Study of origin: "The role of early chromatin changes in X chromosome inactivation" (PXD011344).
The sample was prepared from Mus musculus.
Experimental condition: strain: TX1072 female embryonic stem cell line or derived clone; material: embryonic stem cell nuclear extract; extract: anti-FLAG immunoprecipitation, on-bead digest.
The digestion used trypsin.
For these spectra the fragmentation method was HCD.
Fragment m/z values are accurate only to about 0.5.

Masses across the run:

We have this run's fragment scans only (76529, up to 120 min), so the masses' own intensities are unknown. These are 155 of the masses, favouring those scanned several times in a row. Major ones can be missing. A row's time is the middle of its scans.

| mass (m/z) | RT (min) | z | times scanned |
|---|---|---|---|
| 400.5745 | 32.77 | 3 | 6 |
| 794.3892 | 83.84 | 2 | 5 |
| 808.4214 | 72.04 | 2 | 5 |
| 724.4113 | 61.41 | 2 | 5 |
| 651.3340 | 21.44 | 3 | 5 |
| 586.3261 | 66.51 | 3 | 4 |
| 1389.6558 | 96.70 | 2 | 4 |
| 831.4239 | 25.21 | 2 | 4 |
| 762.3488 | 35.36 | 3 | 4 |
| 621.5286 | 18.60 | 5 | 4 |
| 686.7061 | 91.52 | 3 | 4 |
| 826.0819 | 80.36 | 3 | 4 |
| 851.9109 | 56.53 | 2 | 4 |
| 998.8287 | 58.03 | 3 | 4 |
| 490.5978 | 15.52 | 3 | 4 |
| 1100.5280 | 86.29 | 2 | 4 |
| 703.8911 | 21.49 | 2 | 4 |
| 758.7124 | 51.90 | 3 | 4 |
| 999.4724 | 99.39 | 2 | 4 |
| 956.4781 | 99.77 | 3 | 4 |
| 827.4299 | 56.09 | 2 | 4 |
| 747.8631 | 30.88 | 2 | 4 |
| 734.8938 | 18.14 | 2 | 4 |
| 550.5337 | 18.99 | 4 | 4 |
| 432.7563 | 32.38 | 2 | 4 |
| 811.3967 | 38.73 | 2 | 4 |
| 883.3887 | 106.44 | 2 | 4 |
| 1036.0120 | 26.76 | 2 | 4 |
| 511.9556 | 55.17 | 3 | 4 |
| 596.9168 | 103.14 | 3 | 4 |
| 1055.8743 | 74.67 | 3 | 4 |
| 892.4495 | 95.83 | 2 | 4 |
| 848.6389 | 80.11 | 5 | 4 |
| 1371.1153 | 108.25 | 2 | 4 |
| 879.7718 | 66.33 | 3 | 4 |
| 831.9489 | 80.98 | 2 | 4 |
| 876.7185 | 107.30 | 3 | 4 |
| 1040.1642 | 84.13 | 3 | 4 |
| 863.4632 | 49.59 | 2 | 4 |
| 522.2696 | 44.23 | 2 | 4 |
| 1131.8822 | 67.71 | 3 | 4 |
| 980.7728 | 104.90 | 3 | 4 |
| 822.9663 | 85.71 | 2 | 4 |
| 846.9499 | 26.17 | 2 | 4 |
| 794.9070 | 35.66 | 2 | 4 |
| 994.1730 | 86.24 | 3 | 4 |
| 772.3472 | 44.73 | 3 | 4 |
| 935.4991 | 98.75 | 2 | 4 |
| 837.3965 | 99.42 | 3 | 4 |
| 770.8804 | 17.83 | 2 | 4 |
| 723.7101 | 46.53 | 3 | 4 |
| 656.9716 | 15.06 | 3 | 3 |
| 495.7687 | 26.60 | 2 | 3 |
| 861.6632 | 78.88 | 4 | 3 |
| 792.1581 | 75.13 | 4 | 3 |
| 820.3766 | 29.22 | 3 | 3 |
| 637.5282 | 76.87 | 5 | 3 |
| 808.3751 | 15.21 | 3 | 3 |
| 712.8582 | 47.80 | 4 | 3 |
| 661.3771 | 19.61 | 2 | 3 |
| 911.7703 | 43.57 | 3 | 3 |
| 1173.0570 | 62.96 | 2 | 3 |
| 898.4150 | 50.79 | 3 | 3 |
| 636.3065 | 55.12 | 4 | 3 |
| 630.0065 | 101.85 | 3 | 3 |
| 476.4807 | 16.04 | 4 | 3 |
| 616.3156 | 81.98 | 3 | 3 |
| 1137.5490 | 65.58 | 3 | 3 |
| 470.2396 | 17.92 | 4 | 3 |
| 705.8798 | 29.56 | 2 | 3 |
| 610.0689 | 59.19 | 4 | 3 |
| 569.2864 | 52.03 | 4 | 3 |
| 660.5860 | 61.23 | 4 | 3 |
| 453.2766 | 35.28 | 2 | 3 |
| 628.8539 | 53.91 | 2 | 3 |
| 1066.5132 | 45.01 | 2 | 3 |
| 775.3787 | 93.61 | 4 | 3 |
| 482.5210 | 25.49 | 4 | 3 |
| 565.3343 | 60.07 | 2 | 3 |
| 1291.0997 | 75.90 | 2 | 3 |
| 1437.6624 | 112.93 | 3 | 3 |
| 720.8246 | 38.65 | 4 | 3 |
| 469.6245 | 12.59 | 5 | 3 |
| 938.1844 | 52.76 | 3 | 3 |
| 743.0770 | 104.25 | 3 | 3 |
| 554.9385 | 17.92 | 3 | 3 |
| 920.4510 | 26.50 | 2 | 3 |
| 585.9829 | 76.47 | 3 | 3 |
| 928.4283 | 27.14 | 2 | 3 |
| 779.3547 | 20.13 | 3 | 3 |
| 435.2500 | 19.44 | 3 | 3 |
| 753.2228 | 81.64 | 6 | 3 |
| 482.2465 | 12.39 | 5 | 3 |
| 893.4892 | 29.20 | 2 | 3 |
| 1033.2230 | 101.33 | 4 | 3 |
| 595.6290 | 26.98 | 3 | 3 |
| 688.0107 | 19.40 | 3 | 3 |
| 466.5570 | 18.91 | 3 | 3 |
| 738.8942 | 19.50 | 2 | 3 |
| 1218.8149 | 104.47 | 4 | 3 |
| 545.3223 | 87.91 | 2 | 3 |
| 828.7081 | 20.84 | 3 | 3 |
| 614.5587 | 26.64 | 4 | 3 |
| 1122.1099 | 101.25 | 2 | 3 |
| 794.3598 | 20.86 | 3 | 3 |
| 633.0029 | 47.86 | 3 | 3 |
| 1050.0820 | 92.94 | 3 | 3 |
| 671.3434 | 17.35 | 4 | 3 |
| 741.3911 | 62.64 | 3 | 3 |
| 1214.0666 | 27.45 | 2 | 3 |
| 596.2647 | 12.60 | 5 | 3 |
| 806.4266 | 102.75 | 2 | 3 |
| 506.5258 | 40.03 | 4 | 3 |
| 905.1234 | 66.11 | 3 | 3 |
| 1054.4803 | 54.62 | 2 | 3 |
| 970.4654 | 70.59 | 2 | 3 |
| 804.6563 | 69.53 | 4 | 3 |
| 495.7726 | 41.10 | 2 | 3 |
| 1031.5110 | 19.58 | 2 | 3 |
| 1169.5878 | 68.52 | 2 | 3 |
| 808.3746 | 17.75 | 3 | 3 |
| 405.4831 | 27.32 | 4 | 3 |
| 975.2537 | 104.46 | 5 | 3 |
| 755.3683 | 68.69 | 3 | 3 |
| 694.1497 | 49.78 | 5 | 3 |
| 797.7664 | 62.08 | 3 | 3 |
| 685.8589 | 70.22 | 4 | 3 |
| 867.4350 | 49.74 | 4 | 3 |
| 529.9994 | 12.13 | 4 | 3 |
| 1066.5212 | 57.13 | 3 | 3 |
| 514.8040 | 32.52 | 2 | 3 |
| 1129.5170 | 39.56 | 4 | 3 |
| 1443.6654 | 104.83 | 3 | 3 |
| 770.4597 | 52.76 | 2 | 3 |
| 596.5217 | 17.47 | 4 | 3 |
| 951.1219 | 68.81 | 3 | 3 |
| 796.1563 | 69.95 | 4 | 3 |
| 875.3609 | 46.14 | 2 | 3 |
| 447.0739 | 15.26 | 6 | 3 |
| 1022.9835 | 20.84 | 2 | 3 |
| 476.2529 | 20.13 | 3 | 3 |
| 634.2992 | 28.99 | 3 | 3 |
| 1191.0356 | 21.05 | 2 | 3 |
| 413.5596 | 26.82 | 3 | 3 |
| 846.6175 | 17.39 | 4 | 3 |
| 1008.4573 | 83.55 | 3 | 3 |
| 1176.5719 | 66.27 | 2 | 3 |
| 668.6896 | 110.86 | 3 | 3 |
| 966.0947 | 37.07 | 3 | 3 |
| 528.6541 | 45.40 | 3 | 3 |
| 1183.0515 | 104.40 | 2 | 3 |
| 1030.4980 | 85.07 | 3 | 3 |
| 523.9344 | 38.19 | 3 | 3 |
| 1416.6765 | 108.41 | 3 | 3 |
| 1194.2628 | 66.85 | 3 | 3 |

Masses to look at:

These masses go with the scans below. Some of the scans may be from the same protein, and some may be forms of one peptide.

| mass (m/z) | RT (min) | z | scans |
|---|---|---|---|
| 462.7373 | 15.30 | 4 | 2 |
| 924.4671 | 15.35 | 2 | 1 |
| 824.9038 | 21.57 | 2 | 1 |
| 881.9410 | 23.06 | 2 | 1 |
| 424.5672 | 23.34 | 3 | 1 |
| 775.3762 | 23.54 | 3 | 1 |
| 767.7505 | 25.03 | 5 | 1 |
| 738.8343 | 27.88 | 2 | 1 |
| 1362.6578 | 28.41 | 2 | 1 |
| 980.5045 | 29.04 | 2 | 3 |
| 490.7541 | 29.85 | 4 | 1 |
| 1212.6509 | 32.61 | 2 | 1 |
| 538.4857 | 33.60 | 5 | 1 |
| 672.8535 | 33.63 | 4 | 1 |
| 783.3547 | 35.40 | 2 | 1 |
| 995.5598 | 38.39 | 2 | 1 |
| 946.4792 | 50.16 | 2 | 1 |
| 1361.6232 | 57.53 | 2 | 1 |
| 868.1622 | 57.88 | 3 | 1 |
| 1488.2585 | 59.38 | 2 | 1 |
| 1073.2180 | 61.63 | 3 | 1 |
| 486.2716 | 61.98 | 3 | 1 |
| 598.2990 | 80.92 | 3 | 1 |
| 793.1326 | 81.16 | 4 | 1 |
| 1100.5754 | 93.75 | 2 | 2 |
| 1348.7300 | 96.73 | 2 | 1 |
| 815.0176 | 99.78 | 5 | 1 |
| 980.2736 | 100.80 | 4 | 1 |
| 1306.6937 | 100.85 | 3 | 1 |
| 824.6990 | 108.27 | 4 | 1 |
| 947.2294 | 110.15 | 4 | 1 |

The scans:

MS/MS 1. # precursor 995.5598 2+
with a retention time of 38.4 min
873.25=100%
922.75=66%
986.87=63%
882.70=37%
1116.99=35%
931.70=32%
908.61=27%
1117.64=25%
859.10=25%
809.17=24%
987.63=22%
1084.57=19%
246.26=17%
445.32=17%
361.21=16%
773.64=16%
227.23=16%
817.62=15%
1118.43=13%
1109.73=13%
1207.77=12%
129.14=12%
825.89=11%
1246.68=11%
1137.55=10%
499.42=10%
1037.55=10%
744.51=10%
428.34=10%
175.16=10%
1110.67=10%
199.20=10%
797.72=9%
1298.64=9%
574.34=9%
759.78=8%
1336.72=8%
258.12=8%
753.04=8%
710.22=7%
Candidate: LLLGQEEGLRHGLEAQVK
Confidence in the match: 0.99
Competing matches: n/a
Protein: Cingulin (Cgn, P59242)
Ions assigned: b16 2+ (873.25), b17 2+ (922.75), prec-H2O 2+ (986.87), y16 2+ (882.70), b15 2+ (809.17), y2 (246.26), y4 (445.32), b14 2+ (773.64), b2 (227.23), b10 (1109.73), y11 (1207.77), y1-H2O (129.14), y15 2+ (825.89), b11 (1246.68), y9 (1037.55), y7 (744.51), y4-NH3 (428.34), b10 iso1 (1110.67), a2 (199.20), y14 2+ (797.72), y5 (574.34), y12 (1336.72)

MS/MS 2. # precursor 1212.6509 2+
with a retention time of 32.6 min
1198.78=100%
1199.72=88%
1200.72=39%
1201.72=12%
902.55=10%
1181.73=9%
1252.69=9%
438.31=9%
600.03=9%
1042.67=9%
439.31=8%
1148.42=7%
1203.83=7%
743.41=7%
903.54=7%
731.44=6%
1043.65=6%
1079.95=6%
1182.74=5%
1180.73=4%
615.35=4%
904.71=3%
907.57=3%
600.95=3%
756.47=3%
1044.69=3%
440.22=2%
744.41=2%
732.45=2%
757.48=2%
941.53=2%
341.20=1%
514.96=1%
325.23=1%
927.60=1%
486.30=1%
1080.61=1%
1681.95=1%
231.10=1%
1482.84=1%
Candidate: KHGYEKPTPIQTQAIPAIMSGR with an M+1 precursor
Confidence in the match: 0.85
Competing matches: another sequence or form (confidence 0.15)
Protein: Probable ATP-dependent RNA helicase DDX46 (Ddx46, Q569Z5)
Ions assigned: y21 2+ (1148.42), b6 (743.41), y7 (731.44), y20 2+ (1079.95), b5 (615.35), b6 iso1 (744.41), y7 iso1 (732.45), b8 (941.53), b4 (486.30)

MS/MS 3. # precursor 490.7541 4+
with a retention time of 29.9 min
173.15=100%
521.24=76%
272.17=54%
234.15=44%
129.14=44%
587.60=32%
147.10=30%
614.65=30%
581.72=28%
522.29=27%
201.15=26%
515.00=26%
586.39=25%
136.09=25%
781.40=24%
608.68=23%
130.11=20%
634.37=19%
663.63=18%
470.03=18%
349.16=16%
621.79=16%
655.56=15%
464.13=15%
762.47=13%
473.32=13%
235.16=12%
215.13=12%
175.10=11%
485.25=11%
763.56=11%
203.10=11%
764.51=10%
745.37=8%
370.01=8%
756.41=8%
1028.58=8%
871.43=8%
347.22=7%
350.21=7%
Candidate: TVDRLNKELEQIGDDSK
Confidence in the match: 0.99
Competing matches: n/a
Protein: Cingulin (Cgn, P59242)
Ions assigned: a2 (173.15), y5 (521.24), y2 (234.15), y1-H2O (129.14), y15 3+ (587.60), y1 (147.10), y5 iso1 (522.29), b2 (201.15), y6 (634.37), y3 (349.16), y4 (464.13), y7 (762.47), y3 2+ (175.10), y7-NH3 or y13 2+ (745.37), y15-H2O 2+ (871.43)

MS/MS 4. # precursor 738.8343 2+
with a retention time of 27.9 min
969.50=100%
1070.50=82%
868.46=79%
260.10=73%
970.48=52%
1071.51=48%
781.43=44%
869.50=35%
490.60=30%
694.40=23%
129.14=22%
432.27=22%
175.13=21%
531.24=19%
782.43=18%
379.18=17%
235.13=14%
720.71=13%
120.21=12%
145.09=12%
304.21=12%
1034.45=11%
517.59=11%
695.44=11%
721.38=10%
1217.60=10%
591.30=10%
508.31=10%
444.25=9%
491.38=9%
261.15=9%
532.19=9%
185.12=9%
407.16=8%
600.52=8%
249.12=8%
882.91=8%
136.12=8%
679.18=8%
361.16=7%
Candidate: SGDFTTSSYVQER
Confidence in the match: 0.99
Competing matches: n/a
Protein: E3 ubiquitin-protein ligase MARCHF7 (Marchf7, Q9WV66)
Ions assigned: y8 (969.50), y9 (1070.50), y7 (868.46), b3 (260.10), y8 iso1 (970.48), y9 iso1 (1071.51), y6 (781.43), y7 iso1 (869.50), y5 (694.40), y3 (432.27), y1 (175.13), y4 (531.24), y6 iso1 (782.43), a4 (379.18), imm F (120.21), b2 (145.09), y2 (304.21), y5 iso1 (695.44), y10 (1217.60), b6-H2O (591.30), b5 (508.31), y4 iso1 (532.19), b4 (407.16), y10-H2O 2+ (600.52), imm Y (136.12)

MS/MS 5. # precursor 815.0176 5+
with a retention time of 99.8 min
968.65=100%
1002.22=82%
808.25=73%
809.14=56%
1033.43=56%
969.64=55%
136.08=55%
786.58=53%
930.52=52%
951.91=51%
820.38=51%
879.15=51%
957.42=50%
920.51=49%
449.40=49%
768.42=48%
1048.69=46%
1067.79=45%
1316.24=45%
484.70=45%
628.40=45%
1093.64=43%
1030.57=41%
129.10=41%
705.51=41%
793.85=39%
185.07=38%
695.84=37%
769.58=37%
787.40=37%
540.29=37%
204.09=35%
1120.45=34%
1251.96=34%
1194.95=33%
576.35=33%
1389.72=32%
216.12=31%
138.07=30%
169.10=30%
Candidate: QRALALDEAVSQSAQITEFHDKIEPMLETLENLSSR with an M+1 precursor
Confidence in the match: 0.90
Competing matches: n/a
Protein: Microtubule-actin crosslinking factor 1 (Macf1, A0A0A0MQH5)
Ions assigned: b9 (968.65), y26 3+ (1002.22), b9 iso1 (969.64), y24 3+ (930.52), b8 2+ (449.40), b7 (768.42), y9 (1048.69), b10 (1067.79), y6 (705.51), y21 2+ (1251.96), y5 (576.35), y12 or b25 2+ (1389.72)

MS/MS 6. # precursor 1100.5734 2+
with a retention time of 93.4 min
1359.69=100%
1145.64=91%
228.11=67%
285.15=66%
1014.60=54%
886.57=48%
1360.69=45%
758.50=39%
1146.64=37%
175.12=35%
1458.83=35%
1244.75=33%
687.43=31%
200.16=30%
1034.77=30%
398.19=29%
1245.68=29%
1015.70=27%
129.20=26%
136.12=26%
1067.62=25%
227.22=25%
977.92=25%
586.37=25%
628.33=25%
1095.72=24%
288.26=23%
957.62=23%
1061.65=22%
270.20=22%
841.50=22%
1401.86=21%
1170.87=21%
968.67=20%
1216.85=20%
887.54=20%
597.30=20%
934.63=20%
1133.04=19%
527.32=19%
Candidate: NLGIESQVDVMQQATNAILR
Confidence in the match: 0.99
Competing matches: n/a
Protein: Probable ATP-dependent RNA helicase DDX46 (Ddx46, Q569Z5)
Ions assigned: y12 (1359.69), y10 (1145.64), b2 (228.11), b3 (285.15), y9 (1014.60), y8 (886.57), y12 iso1 (1360.69), y7 (758.50), y10 iso1 (1146.64), y1 (175.12), y13 (1458.83), y11 (1244.75), y6 (687.43), a2 (200.16), y19-H2O 2+ (1034.77), b4 (398.19), y11 iso1 (1245.68), y9 iso1 (1015.70), y5 (586.37), y2 (288.26), y2-H2O (270.20), b8 (841.50), y8 iso1 (887.54), b6-NH3 (597.30), b5 (527.32)

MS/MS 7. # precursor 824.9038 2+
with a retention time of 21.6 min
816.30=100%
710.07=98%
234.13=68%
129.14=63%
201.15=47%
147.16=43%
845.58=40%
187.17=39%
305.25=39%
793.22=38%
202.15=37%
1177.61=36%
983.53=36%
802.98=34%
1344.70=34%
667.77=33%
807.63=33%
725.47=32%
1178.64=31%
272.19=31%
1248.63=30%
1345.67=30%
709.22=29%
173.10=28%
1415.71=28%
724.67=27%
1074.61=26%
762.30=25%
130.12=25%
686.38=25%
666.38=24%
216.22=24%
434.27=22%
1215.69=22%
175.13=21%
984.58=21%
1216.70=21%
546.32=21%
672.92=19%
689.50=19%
Candidate: TLQQLRQDCEEASK
Confidence in the match: 0.90
Competing matches: n/a
Protein: Cingulin (Cgn, P59242)
Ions assigned: prec-H2O 2+ (816.30), y2 (234.13), y1-H2O (129.14), y1 (147.16), a2 (187.17), y3 (305.25), b8 (983.53), b11 (1344.70), y10 (1178.64), b11 iso1 (1345.67), b12 (1415.71), y6 (666.38), y2-H2O (216.22), y4 (434.27), b10 (1215.69), b8 iso1 (984.58), b10 iso1 (1216.70), y5-NH3 (546.32), b11 2+ (672.92)

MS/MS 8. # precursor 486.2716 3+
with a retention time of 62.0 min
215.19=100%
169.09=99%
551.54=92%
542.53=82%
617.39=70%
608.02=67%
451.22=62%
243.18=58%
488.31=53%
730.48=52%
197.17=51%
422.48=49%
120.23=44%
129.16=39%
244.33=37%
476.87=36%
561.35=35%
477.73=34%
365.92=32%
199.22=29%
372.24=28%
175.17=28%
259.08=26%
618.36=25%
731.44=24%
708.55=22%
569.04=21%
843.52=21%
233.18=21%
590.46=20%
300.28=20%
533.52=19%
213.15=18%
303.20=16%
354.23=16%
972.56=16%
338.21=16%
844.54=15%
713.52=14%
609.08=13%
Candidate: ELLEELLEGKQR
Confidence in the match: 0.99
Competing matches: n/a
Protein: Cingulin (Cgn, P59242)
Ions assigned: a2 (215.19), y9 2+ (551.54), y5 (617.39), y10 2+ (608.02), b2 (243.18), y4 (488.31), y6 (730.48), y7 2+ (422.48), y6 2+ (365.92), y1 (175.17), y5 iso1 (618.36), y6 iso1 (731.44), b10-H2O 2+ (569.04), y7 (843.52), y2 (303.20), y8 (972.56), b3-H2O (338.21)

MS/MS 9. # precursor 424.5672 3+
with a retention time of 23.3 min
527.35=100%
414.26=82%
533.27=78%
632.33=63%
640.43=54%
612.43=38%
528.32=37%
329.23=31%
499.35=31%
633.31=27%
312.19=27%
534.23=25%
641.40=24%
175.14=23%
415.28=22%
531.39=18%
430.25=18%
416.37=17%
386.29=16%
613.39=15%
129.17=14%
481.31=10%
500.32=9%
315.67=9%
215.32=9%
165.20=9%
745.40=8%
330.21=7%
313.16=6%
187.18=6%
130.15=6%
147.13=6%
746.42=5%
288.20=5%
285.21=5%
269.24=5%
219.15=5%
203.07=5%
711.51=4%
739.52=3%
Candidate: RGAEIIVCTPGR
Confidence in the match: 0.99
Competing matches: n/a
Protein: Probable ATP-dependent RNA helicase DDX46 (Ddx46, Q569Z5)
Ions assigned: b5 (527.35), b4 (414.26), y5 (533.27), y6 (632.33), b6 (640.43), b5 iso1 (528.32), y3 (329.23), a5 (499.35), y6 iso1 (633.31), y5 iso1 (534.23), b6 iso1 (641.40), y1 (175.14), b4 iso1 (415.28), y4 (430.25), a4 (386.29), a1 (129.17), y3 2+ (165.20), y7 (745.40), b3 (285.21), b7 (739.52)

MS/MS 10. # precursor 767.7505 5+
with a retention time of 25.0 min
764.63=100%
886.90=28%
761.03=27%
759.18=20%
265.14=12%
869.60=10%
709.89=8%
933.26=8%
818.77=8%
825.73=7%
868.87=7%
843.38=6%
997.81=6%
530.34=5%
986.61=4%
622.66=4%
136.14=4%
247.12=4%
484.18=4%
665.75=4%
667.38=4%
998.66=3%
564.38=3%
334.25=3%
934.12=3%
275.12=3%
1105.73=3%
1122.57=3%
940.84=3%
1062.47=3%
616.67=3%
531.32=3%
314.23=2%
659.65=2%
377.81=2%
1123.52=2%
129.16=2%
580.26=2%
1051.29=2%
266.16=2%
Candidate: EYGSQEGKHEYDDSSEEQSAEIRGQLQSHGVQAR
Confidence in the match: 0.90
Competing matches: n/a
Protein: a variant or close relative of RNA-binding protein 10 (Rbm10, Q99KG3)
Ions assigned: b13-H2O 2+ or y21-NH3 3+ (761.03), a2 (265.14), y17 2+ (933.26), y18 2+ (997.81), y5 (530.34), imm Y (136.14), y6 (667.38), y6 2+ (334.25), b2-H2O (275.12), y5 iso1 (531.32), y7 2+ (377.81)

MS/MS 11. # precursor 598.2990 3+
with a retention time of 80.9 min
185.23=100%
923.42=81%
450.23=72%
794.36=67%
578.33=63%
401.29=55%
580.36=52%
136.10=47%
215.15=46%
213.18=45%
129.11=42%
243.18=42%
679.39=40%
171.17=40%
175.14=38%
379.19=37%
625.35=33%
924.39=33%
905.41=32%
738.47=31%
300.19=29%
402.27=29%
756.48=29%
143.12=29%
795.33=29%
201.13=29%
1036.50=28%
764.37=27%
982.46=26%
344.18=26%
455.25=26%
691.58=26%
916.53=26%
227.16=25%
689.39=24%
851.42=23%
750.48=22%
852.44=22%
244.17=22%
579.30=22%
Candidate: VAELETLLEDTQATCR with an M+1 precursor
Confidence in the match: 0.99
Competing matches: n/a
Protein: Centrosomal protein of 85 kDa (Cep85, Q8BMK0)
Ions assigned: y8 (923.42), y4 (450.23), y7 (794.36), y5 (578.33), y6 (679.39), b2 (171.17), y1 (175.14), y3 (379.19), b6-H2O (625.35), y8 iso1 (924.39), b7-H2O (738.47), b3 (300.19), b7 (756.48), a2 (143.12), y7 iso1 (795.33), y9 (1036.50), b8-H2O (851.42), y5 iso1 (579.30)

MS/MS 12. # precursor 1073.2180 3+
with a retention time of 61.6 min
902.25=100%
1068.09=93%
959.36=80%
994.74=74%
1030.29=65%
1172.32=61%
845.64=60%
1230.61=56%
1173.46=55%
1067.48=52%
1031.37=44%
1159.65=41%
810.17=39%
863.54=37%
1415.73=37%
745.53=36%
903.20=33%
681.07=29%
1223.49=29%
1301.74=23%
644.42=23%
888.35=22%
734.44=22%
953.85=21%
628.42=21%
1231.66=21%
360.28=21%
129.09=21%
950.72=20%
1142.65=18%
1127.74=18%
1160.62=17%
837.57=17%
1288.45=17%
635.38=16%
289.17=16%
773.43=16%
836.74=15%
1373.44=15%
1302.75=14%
Candidate: VHRLEVEKQQLEEALNAAQEEEGNLAAAK
Confidence in the match: 0.99
Competing matches: n/a
Protein: Cingulin (Cgn, P59242)
Ions assigned: b15 2+ (902.25), b16 2+ (959.36), b17 2+ (994.74), b18 2+ (1030.29), b14 2+ (845.64), y12 (1230.61), prec-H2O 3+ (1067.48), y11 (1159.65), b13 2+ (810.17), b7 (863.54), y14 (1415.73), b12 2+ (745.53), b11 2+ (681.07), b21 2+ (1223.49), y13 (1301.74), y7 (644.42), b6 (734.44), b25 3+ (953.85), y12 iso1 (1231.66), y4 (360.28), y1-H2O (129.09), y11-NH3 (1142.65), y11 iso1 (1160.62), b5 (635.38), y3 (289.17), y8 (773.43), b14-H2O 2+ (836.74), b24 2+ (1373.44), y13 iso1 (1302.75)

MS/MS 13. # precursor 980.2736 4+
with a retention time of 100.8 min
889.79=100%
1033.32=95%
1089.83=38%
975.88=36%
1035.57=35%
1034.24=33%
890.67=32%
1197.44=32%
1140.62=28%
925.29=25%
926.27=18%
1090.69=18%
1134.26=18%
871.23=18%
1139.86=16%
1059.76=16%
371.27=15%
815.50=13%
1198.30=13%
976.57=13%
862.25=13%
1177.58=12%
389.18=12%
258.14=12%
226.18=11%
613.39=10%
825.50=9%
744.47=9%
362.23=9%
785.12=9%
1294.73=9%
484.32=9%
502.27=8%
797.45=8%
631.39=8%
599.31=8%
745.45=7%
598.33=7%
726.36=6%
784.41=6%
Candidate: STSLLELAPKPTSSINTIDTAPLSSVDSLINKFDSQK
Confidence in the match: 0.90
Competing matches: n/a
Protein: Cingulin (Cgn, P59242)
Ions assigned: y16 2+ (889.79), y19 2+ (1033.32), y20 2+ (1089.83), b20 2+ (1035.57), y22 2+ (1197.44), y17 2+ (925.29), b17 2+ (871.23), y32 3+ or y21 2+ (1139.86), b4-H2O (371.27), b8 (815.50), y33 3+ (1177.58), b4 (389.18), b3-H2O or y2-NH3 (258.14), b6-H2O (613.39), b7 (744.47), y3 (362.23), y11 (1294.73), b5-H2O (484.32), b5 (502.27), b8-H2O (797.45), b6 (631.39), b7-H2O (726.36), y14 2+ (784.41)

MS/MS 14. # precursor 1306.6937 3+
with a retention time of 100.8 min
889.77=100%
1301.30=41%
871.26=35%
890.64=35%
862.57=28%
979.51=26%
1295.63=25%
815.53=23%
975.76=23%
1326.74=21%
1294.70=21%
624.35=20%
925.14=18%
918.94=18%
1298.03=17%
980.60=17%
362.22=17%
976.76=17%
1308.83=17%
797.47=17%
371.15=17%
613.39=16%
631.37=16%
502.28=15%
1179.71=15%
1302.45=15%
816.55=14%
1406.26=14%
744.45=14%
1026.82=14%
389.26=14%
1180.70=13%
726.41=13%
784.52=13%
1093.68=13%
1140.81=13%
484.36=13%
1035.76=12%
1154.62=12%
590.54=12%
The same neutral mass as scan 13, at another charge and at about the same time. Shared peaks include that scan's b8, b17 2+, b20 2+, y3, y11, y14 2+, y16 2+ and y17 2+.
Candidate: STSLLELAPKPTSSINTIDTAPLSSVDSLINKFDSQK
Confidence in the match: 0.90
Competing matches: n/a
Protein: Cingulin (Cgn, P59242)
Ions assigned: y16 2+ (889.77), b17 2+ (871.26), y8 (979.51), b8 (815.53), y18 2+ (975.76), y11 (1294.70), y5 (624.35), y17 2+ (925.14), y8 iso1 (980.60), y3 (362.22), b13-NH3 (1308.83), b8-H2O (797.47), b4-H2O (371.15), b6-H2O (613.39), b6 (631.37), b5 (502.28), y10 (1179.71), b8 iso1 (816.55), b7 (744.45), b20-H2O 2+ (1026.82), b4 (389.26), y10 iso1 (1180.70), b7-H2O (726.41), y14 2+ (784.52), b5-H2O (484.36), b20 2+ (1035.76), y10 2+ (590.54)

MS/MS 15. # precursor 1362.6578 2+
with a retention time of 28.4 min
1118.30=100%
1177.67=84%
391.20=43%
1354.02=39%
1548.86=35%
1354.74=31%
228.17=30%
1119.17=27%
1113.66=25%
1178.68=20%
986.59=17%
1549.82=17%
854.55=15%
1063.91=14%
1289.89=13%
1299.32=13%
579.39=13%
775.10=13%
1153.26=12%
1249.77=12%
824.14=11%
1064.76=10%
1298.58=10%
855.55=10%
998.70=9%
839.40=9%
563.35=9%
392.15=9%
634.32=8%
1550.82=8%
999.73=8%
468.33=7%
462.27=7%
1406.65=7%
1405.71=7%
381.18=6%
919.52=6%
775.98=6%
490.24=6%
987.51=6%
Candidate: LNYVPLEKQEEERQEGGQSESFK
Confidence in the match: 0.90
Competing matches: n/a
Protein: Probable ATP-dependent RNA helicase DDX46 (Ddx46, Q569Z5)
Ions assigned: y19 2+ (1118.30), b3 (391.20), prec-H2O 2+ (1354.02), b2 (228.17), b22 2+ (1289.89), y5-H2O (579.39), y8 (839.40), b3 iso1 (392.15), a4 (462.27), y3 (381.18), b4 (490.24)

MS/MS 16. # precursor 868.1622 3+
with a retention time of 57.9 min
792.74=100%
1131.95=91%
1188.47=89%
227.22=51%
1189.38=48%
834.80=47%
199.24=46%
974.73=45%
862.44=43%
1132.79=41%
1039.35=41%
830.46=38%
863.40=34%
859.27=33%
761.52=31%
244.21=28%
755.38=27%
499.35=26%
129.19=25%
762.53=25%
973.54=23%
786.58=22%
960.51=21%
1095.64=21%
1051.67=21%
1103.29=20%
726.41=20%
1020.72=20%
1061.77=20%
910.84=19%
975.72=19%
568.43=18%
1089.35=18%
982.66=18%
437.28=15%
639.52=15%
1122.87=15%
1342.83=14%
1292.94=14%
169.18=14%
Candidate: LLLGQEEGLRHGLEAQVKELQLK with an M+1 precursor
Confidence in the match: 0.45
Competing matches: LLLGQEEGLRHGLEAQ(deam)VKELQLK (confidence 0.10); another sequence or form (confidence 0.45)
Protein: Cingulin (Cgn, P59242), if the peptide is right
Ions assigned, assuming the first: y21 3+ (792.74), y20 2+ (1131.95), y21 2+ (1188.47), b2 (227.22), a2 (199.24), y17 2+ (974.73), y18 2+ (1039.35), y22 3+ (830.46), y1-H2O (129.19), y19 2+ (1103.29), y20-H2O 2+ (1122.87)

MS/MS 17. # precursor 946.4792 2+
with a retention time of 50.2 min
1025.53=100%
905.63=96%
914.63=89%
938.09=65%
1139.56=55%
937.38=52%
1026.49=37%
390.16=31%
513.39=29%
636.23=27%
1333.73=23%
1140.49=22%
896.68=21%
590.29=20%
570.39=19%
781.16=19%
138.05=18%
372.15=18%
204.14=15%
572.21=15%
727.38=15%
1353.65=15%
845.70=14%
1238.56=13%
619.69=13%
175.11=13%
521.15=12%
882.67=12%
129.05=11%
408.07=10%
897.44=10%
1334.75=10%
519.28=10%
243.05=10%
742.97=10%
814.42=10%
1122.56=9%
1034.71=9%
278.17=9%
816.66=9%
Candidate: AMENIGELKKEIEEMK
Confidence in the match: 0.90
Competing matches: n/a
Protein: Probable ATP-dependent RNA helicase DDX46 (Ddx46, Q569Z5)
Ions assigned: prec-H2O 2+ (937.38), y3-NH3 (390.16), y11 (1333.73), y13 2+ (781.16), b7-H2O (727.38), y14 2+ (845.70), a2 (175.11), y1-H2O (129.05), y11 iso1 (1334.75), y4-NH3 (519.28), y8 (1034.71), y2 (278.17)

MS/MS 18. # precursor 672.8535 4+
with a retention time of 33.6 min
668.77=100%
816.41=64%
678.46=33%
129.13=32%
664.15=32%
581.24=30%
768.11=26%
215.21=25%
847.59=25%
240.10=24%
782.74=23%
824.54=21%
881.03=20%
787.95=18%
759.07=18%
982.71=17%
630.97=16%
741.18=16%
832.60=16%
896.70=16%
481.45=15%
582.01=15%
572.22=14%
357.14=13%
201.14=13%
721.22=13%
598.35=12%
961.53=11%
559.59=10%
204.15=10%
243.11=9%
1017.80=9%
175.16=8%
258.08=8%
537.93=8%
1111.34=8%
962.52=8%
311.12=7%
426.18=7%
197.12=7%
Candidate: ELTALKGALKEEVASHDQEVEHVR
Confidence in the match: 0.90
Competing matches: n/a
Protein: Cingulin (Cgn, P59242)
Ions assigned: prec-H2O 4+ (668.77), y22 3+ (816.41), y18 3+ (678.46), y13 2+ (768.11), a2 (215.21), y21 3+ (782.74), y20 3+ or y13-H2O 2+ (759.07), y14 2+ (832.60), y15 2+ or y7 (896.70), b7 2+ (357.14), y19 3+ (721.22), y15 3+ or b17 3+ (598.35), b2 (243.11), y1 (175.16), y5-H2O 2+ (311.12), y3-H2O 2+ (197.12)

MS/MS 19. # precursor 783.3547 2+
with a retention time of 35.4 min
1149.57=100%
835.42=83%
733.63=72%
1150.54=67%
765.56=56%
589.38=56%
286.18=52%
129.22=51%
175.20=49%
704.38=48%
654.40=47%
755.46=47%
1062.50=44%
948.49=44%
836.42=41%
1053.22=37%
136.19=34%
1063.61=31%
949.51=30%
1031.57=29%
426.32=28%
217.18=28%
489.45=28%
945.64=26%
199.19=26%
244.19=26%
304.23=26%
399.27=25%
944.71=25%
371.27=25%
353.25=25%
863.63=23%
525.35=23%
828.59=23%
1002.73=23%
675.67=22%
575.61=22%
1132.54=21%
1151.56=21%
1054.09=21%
Candidate: ESSISNLMDYNHR
Confidence in the match: 0.99
Competing matches: n/a
Protein: E3 ubiquitin-protein ligase MARCHF7 (Marchf7, Q9WV66)
Ions assigned: y9 (1149.57), y6 (835.42), y9 iso1 (1150.54), y4 (589.38), b3-H2O (286.18), y1 (175.20), y5 (704.38), y8 (1062.50), y7 (948.49), y6 iso1 (836.42), imm Y (136.19), y8 iso1 (1063.61), y7 iso1 (949.51), y3 (426.32), b2 (217.18), b2-H2O (199.19), b3 (304.23), b4-H2O (399.27), y11 2+ (675.67), y9 2+ (575.61), y9-NH3 (1132.54)

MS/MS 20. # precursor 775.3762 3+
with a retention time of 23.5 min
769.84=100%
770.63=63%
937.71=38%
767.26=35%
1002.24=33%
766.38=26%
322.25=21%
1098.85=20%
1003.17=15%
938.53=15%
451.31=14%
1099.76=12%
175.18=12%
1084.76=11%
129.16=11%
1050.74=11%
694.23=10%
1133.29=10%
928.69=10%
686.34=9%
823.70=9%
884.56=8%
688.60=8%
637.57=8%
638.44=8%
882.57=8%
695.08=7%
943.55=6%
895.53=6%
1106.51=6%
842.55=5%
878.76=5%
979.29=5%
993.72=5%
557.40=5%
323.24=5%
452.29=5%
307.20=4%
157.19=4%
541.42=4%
Candidate: RATVETTLRETQEENDEFR
Confidence in the match: 0.85
Competing matches: another sequence or form (confidence 0.15)
Protein: Cingulin (Cgn, P59242)
Ions assigned: prec-H2O 3+ (769.84), b16 2+ (937.71), b17 2+ (1002.24), y2 (322.25), y3 (451.31), y1 (175.18), y18 2+ (1084.76), a1 (129.16), b12 2+ (694.23), b16-H2O 2+ (928.69), y14 2+ (884.56), b5 (557.40), y3 iso1 (452.29), y1-H2O (157.19)

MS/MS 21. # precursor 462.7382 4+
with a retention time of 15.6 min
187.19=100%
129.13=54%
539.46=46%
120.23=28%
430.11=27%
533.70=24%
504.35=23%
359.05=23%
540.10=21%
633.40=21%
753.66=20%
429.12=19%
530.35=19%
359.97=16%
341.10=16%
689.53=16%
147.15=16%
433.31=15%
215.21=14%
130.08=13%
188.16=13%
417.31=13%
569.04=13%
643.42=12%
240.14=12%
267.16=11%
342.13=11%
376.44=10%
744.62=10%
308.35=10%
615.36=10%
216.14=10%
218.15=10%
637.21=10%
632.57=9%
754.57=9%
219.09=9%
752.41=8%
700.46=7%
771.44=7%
Compared with scan 7, the neutral mass is about 199.13 Da heavier. The peaks in common include that scan's y1. Moved by the same mass: scan 7's y2 to 433.31 (y4 here), y3 to 504.35 (y5 here), y4 to 633.40 (y6 here).
Candidate: TLQQLRQDCEEASKAK
Confidence in the match: 0.99
Competing matches: n/a
Protein: Cingulin (Cgn, P59242)
Ions assigned: a2 (187.19), y1-H2O (129.13), y14-H2O 3+ (539.46), y5 (504.35), y6 (633.40), y13 2+ (753.66), y12 2+ (689.53), y1 (147.15), y4 (433.31), b2 (215.21), y6-H2O (615.36), y2 (218.15)

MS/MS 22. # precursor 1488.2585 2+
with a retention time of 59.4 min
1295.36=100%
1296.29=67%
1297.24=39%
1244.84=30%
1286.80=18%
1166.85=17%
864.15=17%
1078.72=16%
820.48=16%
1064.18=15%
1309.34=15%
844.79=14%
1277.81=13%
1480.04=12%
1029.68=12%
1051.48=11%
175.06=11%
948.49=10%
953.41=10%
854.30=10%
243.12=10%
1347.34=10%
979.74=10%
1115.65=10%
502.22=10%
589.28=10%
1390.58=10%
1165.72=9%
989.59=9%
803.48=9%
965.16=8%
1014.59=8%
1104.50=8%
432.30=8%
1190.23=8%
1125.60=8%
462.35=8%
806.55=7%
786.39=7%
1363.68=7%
Candidate: LASSEGFQKPSASLSQLESQNQLLQER
Confidence in the match: 0.90
Competing matches: n/a
Protein: Cingulin (Cgn, P59242)
Ions assigned: y10 or y22 2+ (1244.84), y19 2+ (1078.72), b8 (820.48), y23 2+ (1309.34), y1 (175.06), b9 (948.49), y9 or b11-NH3 (1115.65), b8-NH3 (803.48), y18 2+ (1014.59), a11 (1104.50), y3 (432.30), y6 (786.39)

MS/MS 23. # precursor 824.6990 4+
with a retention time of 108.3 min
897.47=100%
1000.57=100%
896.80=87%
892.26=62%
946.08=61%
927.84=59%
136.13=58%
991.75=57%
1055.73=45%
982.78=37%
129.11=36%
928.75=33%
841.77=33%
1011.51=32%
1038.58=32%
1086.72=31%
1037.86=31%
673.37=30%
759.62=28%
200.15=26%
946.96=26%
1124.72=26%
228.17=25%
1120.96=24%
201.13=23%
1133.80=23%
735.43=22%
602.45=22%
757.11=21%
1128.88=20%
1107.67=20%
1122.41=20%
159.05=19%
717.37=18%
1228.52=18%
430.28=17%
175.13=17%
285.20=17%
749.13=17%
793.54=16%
Candidate: NLGIESQVDVMQQATNAILRGGTILAPTVSAK
Confidence in the match: 0.90
Competing matches: n/a
Protein: Probable ATP-dependent RNA helicase DDX46 (Ddx46, Q569Z5)
Ions assigned: y10 (1000.57), y18 2+ (892.26), y19 2+ (927.84), y20 2+ (991.75), y21 2+ or b10 (1055.73), y1-H2O (129.11), y17 2+ (841.77), b10-NH3 (1038.58), y7 (673.37), a2 or y2-H2O (200.15), b2 (228.17), y22 2+ (1120.96), y6 (602.45), y24 2+ (1228.52), b3 (285.20), y15 2+ (749.13)

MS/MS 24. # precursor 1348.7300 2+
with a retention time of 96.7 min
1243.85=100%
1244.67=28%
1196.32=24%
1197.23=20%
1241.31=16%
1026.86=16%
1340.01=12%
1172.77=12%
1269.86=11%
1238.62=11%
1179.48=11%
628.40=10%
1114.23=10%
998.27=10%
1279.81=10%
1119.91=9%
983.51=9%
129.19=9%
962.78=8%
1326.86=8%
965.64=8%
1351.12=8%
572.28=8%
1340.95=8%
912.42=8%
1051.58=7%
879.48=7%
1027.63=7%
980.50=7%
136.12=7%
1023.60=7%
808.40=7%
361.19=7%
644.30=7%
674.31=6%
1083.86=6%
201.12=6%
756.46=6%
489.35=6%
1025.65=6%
Candidate: SLEEGEGPIAVIMTPTRELALQITK
Confidence in the match: 0.99
Competing matches: n/a
Protein: Probable ATP-dependent RNA helicase DDX46 (Ddx46, Q569Z5)
Ions assigned: y19 2+ (1026.86), prec-H2O 2+ (1340.01), y10 (1172.77), y11 (1269.86), y18 2+ (998.27), y21 2+ (1119.91), b10 (983.51), y1-H2O (129.19), b13 (1326.86), b10-H2O (965.64), b9 (912.42), y14 2+ (808.40), y3 (361.19), a7 (674.31), b2 (201.12), y4 (489.35)

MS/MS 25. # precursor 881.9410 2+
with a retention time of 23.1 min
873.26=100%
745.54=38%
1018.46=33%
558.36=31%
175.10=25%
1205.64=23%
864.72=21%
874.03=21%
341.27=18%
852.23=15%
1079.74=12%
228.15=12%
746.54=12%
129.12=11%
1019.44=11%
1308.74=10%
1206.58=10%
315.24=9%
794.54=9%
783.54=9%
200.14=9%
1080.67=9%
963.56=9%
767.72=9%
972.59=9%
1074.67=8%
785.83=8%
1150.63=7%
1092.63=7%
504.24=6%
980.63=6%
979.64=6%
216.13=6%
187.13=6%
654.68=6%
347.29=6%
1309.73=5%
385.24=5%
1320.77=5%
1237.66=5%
Candidate: SARQDLECDKISLER
Confidence in the match: 0.99
Competing matches: n/a
Protein: Cingulin (Cgn, P59242)
Ions assigned: prec-H2O 2+ (873.26), y6 (745.54), b9 (1018.46), b5 (558.36), y1 (175.10), y10 (1205.64), y6 iso1 (746.54), b9 iso1 (1019.44), y10 iso1 (1206.58), b3 (315.24), y8 (963.56), y9-H2O (1074.67), y9 (1092.63), y4 (504.24), y11 (1320.77)

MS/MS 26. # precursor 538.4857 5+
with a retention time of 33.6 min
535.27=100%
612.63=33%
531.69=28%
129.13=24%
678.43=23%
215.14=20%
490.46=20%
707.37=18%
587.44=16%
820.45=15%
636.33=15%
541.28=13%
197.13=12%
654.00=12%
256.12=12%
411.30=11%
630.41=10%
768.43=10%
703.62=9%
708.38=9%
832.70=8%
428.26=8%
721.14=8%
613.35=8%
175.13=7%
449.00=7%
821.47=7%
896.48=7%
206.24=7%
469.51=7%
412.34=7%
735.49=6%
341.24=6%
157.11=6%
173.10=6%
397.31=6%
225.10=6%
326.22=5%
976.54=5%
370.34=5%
Same neutral mass as scan 18, at another charge and at about the same time. Recurring here: scan 18's y1, y14 2+ and y19 3+.
Candidate: ELTALKGALKEEVASHDQEVEHVR
Confidence in the match: 0.90
Competing matches: n/a
Protein: Cingulin (Cgn, P59242)
Ions assigned: prec-H2O 5+ (535.27), a2 (215.14), y2-H2O (256.12), y3 (411.30), y6 (768.43), y12 2+ (703.62), y14 2+ (832.70), y19 3+ (721.14), y1 (175.13), y7 2+ (449.00), y3 2+ (206.24), y12 3+ (469.51), y1-H2O (157.11), b4-H2O (397.31), b2-H2O (225.10), b3-H2O (326.22)

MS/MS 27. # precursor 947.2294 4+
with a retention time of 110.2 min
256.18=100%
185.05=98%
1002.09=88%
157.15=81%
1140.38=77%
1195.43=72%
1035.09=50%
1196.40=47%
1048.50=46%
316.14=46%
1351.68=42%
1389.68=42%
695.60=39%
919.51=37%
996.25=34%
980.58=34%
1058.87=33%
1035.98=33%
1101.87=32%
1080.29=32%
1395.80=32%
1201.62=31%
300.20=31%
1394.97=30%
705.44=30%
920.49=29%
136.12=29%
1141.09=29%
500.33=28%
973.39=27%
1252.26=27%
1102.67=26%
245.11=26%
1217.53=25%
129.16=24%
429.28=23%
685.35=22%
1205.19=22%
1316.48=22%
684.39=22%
Candidate: ALALDEAVSQSAQITEFHDKIEPMLETLENLSSR
Confidence in the match: 0.90
Competing matches: n/a
Protein: Microtubule-actin crosslinking factor 1 (Macf1, A0A0A0MQH5)
Ions assigned: b3 (256.18), b2 (185.05), y26 3+ (1002.09), a2 or y1-H2O (157.15), y20 2+ (1195.43), y27 3+ (1035.09), y9 (1048.50), y23 2+ (1351.68), y12 (1389.68), y12 2+ (695.60), y8 (919.51), y28 3+ (1058.87), y29 3+ (1101.87), y18 2+ (1080.29), y32 3+ (1201.62), y24 2+ (1394.97), y6 (705.44), y2-NH3 (245.11), b7 (684.39)

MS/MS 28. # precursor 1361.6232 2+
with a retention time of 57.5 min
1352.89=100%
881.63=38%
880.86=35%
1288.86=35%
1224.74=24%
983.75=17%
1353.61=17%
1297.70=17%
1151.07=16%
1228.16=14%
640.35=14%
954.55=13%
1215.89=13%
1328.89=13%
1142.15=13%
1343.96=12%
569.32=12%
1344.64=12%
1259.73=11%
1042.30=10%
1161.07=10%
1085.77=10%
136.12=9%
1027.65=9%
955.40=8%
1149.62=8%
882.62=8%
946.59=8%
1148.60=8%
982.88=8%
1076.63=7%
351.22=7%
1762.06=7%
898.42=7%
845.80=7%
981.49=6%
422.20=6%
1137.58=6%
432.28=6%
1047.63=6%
Candidate: ELQRELEETSEETGHWQSMFQK
Confidence in the match: 0.99
Competing matches: n/a
Protein: Cingulin (Cgn, P59242)
Ions assigned: prec-H2O 2+ (1352.89), b7-NH3 (881.63), b21 2+ (1288.86), b20 2+ (1224.74), b19 2+ (1151.07), y5 (640.35), y7 (954.55), b10 or b20-H2O 2+ (1215.89), b11 (1344.64), b17 2+ (1042.30), b18 2+ (1085.77), b8 (1027.65), y7 iso1 (955.40), b7-NH3 iso1 (882.62), y9 (1148.60), b18-H2O 2+ (1076.63), b7 (898.42), y3 (422.20)

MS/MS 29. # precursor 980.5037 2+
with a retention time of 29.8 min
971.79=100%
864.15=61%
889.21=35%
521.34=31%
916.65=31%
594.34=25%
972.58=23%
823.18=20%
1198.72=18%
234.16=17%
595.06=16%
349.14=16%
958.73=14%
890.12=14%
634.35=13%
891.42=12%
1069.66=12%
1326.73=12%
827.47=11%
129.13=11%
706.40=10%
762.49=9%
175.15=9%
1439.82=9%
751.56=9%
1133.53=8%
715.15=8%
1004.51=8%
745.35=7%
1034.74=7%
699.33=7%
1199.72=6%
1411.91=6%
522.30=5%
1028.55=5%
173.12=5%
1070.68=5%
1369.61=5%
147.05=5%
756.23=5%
Same neutral mass as scan 3, in a different charge state and at about the same time. The peaks in common include that scan's y1, y2, y3, y5, y6 and y7.
Candidate: TVDRLNKELEQIGDDSK
Confidence in the match: 0.99
Competing matches: n/a
Protein: Cingulin (Cgn, P59242)
Ions assigned: prec-H2O 2+ (971.79), b15 2+ (864.15), y5 (521.34), y14 2+ (823.18), b10 (1198.72), y2 (234.16), y3 (349.14), y6 (634.35), y8 (891.42), b9 (1069.66), b11 (1326.73), b7 (827.47), y1-H2O (129.13), y7 (762.49), b12 (1439.82), y10 (1133.53), y9 (1004.51), y7-NH3 (745.35), b6 (699.33), b10 iso1 (1199.72), a12 (1411.91), y5 iso1 (522.30), a2 (173.12), b9 iso1 (1070.68), y1 (147.05)

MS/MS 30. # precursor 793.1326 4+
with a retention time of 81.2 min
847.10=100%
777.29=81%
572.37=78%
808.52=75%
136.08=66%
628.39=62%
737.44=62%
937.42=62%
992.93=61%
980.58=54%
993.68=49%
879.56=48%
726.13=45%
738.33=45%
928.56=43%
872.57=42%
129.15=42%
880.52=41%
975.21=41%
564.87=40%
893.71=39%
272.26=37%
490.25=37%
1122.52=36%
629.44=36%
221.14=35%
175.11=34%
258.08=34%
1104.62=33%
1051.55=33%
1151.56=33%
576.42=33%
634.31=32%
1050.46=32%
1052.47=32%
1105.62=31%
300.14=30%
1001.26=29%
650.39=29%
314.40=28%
Candidate: KFDVPSMESTLNQPAMLETLYSDPHYR
Confidence in the match: 0.90
Competing matches: n/a
Protein: Centrosomal protein of 85 kDa (Cep85, Q8BMK0)
Ions assigned: y14 2+ (847.10), y4 (572.37), imm Y (136.08), y7 (937.42), b4 (490.25), b10 (1122.52), y1 (175.11), y9 (1151.56), y9 2+ (576.42), y8 (1050.46), b18-H2O 2+ (1001.26)

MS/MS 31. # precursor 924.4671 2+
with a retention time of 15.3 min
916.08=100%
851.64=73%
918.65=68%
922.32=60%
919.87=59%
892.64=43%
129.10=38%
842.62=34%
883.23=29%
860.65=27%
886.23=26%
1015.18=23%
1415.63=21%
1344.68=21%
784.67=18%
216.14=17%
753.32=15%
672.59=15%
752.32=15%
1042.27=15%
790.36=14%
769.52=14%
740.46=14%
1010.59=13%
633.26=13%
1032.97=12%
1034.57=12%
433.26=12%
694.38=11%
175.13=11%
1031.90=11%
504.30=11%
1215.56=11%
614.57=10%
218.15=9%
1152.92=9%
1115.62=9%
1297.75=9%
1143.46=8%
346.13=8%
The same neutral mass as scan 21, in a different charge state and at about the same time. Recurring here: scan 21's y2, y4, y5, y6 and y13 2+.
Candidate: TLQQLRQDCEEASKAK
Confidence in the match: 0.99
Competing matches: n/a
Protein: Cingulin (Cgn, P59242)
Ions assigned: b15 2+ or b7-NH3 (851.64), y1-H2O (129.10), b15-H2O 2+ (842.62), b12 (1415.63), b11 (1344.68), y13 2+ (753.32), b6 (740.46), y6 (633.26), y4 (433.26), y5 (504.30), b10 (1215.56), y2 (218.15), y3 (346.13)

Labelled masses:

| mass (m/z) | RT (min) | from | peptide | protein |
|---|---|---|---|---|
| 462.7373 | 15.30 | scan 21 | TLQQLRQDCEEASKAK | Cgn |
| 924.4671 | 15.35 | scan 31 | TLQQLRQDCEEASKAK | Cgn |
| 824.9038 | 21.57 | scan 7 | TLQQLRQDCEEASK | Cgn |
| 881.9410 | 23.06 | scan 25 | SARQDLECDKISLER | Cgn |
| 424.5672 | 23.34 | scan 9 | RGAEIIVCTPGR | Ddx46 |
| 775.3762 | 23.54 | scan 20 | RATVETTLRETQEENDEFR | Cgn |
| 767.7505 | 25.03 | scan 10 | EYGSQEGKHEYDDSSEEQSAEIRGQLQSHGVQAR | a variant or close relative of Rbm10 |
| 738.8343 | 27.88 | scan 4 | SGDFTTSSYVQER | Marchf7 |
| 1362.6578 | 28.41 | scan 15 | LNYVPLEKQEEERQEGGQSESFK | Ddx46 |
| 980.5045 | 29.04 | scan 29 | TVDRLNKELEQIGDDSK | Cgn |
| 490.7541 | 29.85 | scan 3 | TVDRLNKELEQIGDDSK | Cgn |
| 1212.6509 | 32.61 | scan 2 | KHGYEKPTPIQTQAIPAIMSGR with an M+1 precursor | Ddx46 |
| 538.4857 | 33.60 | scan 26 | ELTALKGALKEEVASHDQEVEHVR | Cgn |
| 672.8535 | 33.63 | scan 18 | ELTALKGALKEEVASHDQEVEHVR | Cgn |
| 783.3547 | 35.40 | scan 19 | ESSISNLMDYNHR | Marchf7 |
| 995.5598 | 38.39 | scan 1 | LLLGQEEGLRHGLEAQVK | Cgn |
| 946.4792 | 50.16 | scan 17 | AMENIGELKKEIEEMK | Ddx46 |
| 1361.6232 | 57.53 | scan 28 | ELQRELEETSEETGHWQSMFQK | Cgn |
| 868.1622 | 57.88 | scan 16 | LLLGQEEGLRHGLEAQVKELQLK with an M+1 precursor (only a guess) | Cgn, if the peptide is right |
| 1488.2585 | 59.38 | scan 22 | LASSEGFQKPSASLSQLESQNQLLQER | Cgn |
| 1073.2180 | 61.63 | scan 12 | VHRLEVEKQQLEEALNAAQEEEGNLAAAK | Cgn |
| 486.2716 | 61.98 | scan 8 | ELLEELLEGKQR | Cgn |
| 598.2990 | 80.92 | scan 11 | VAELETLLEDTQATCR with an M+1 precursor | Cep85 |
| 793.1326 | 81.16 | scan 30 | KFDVPSMESTLNQPAMLETLYSDPHYR | Cep85 |
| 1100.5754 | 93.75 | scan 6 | NLGIESQVDVMQQATNAILR | Ddx46 |
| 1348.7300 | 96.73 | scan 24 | SLEEGEGPIAVIMTPTRELALQITK | Ddx46 |
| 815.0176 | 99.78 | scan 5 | QRALALDEAVSQSAQITEFHDKIEPMLETLENLSSR with an M+1 precursor | Macf1 |
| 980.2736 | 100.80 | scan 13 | STSLLELAPKPTSSINTIDTAPLSSVDSLINKFDSQK | Cgn |
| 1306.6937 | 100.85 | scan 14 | STSLLELAPKPTSSINTIDTAPLSSVDSLINKFDSQK | Cgn |
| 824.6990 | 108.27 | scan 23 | NLGIESQVDVMQQATNAILRGGTILAPTVSAK | Ddx46 |
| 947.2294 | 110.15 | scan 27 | ALALDEAVSQSAQITEFHDKIEPMLETLENLSSR | Macf1 |

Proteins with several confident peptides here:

- Scans 1, 3, 7, 8, 12, 13, 14, 18, 20, 21, 22, 25, 26, 28, 29 and 31: 12 peptides of Cingulin (Cgn, P59242). These scans cover residues 147-183, 417-434, 462-473, 484-507, 544-565, 677-692, 706-724, 755-783, 838-854, 999-1013 and 1022-1048 of its 1191 residues. Scan 16 may belong here too.
- Scans 2, 6, 9, 15, 17, 23 and 24: 7 peptides of Probable ATP-dependent RNA helicase DDX46 (Ddx46, Q569Z5). These scans cover residues 178-193, 389-410, 439-463, 494-505, 864-895 and 909-931 of its 1032 residues.
- Scans 4 and 19: 2 peptides of E3 ubiquitin-protein ligase MARCHF7 (Marchf7, Q9WV66). These scans cover residues 152-177 of its 693 residues.
- Scans 5 and 27: 2 peptides of Microtubule-actin crosslinking factor 1 (Macf1, A0A0A0MQH5). These scans cover residues 132-167 of its 369 residues.
- Scans 11 and 30: 2 peptides of Centrosomal protein of 85 kDa (Cep85, Q8BMK0). These scans cover residues 177-203 and 512-527 of its 761 residues.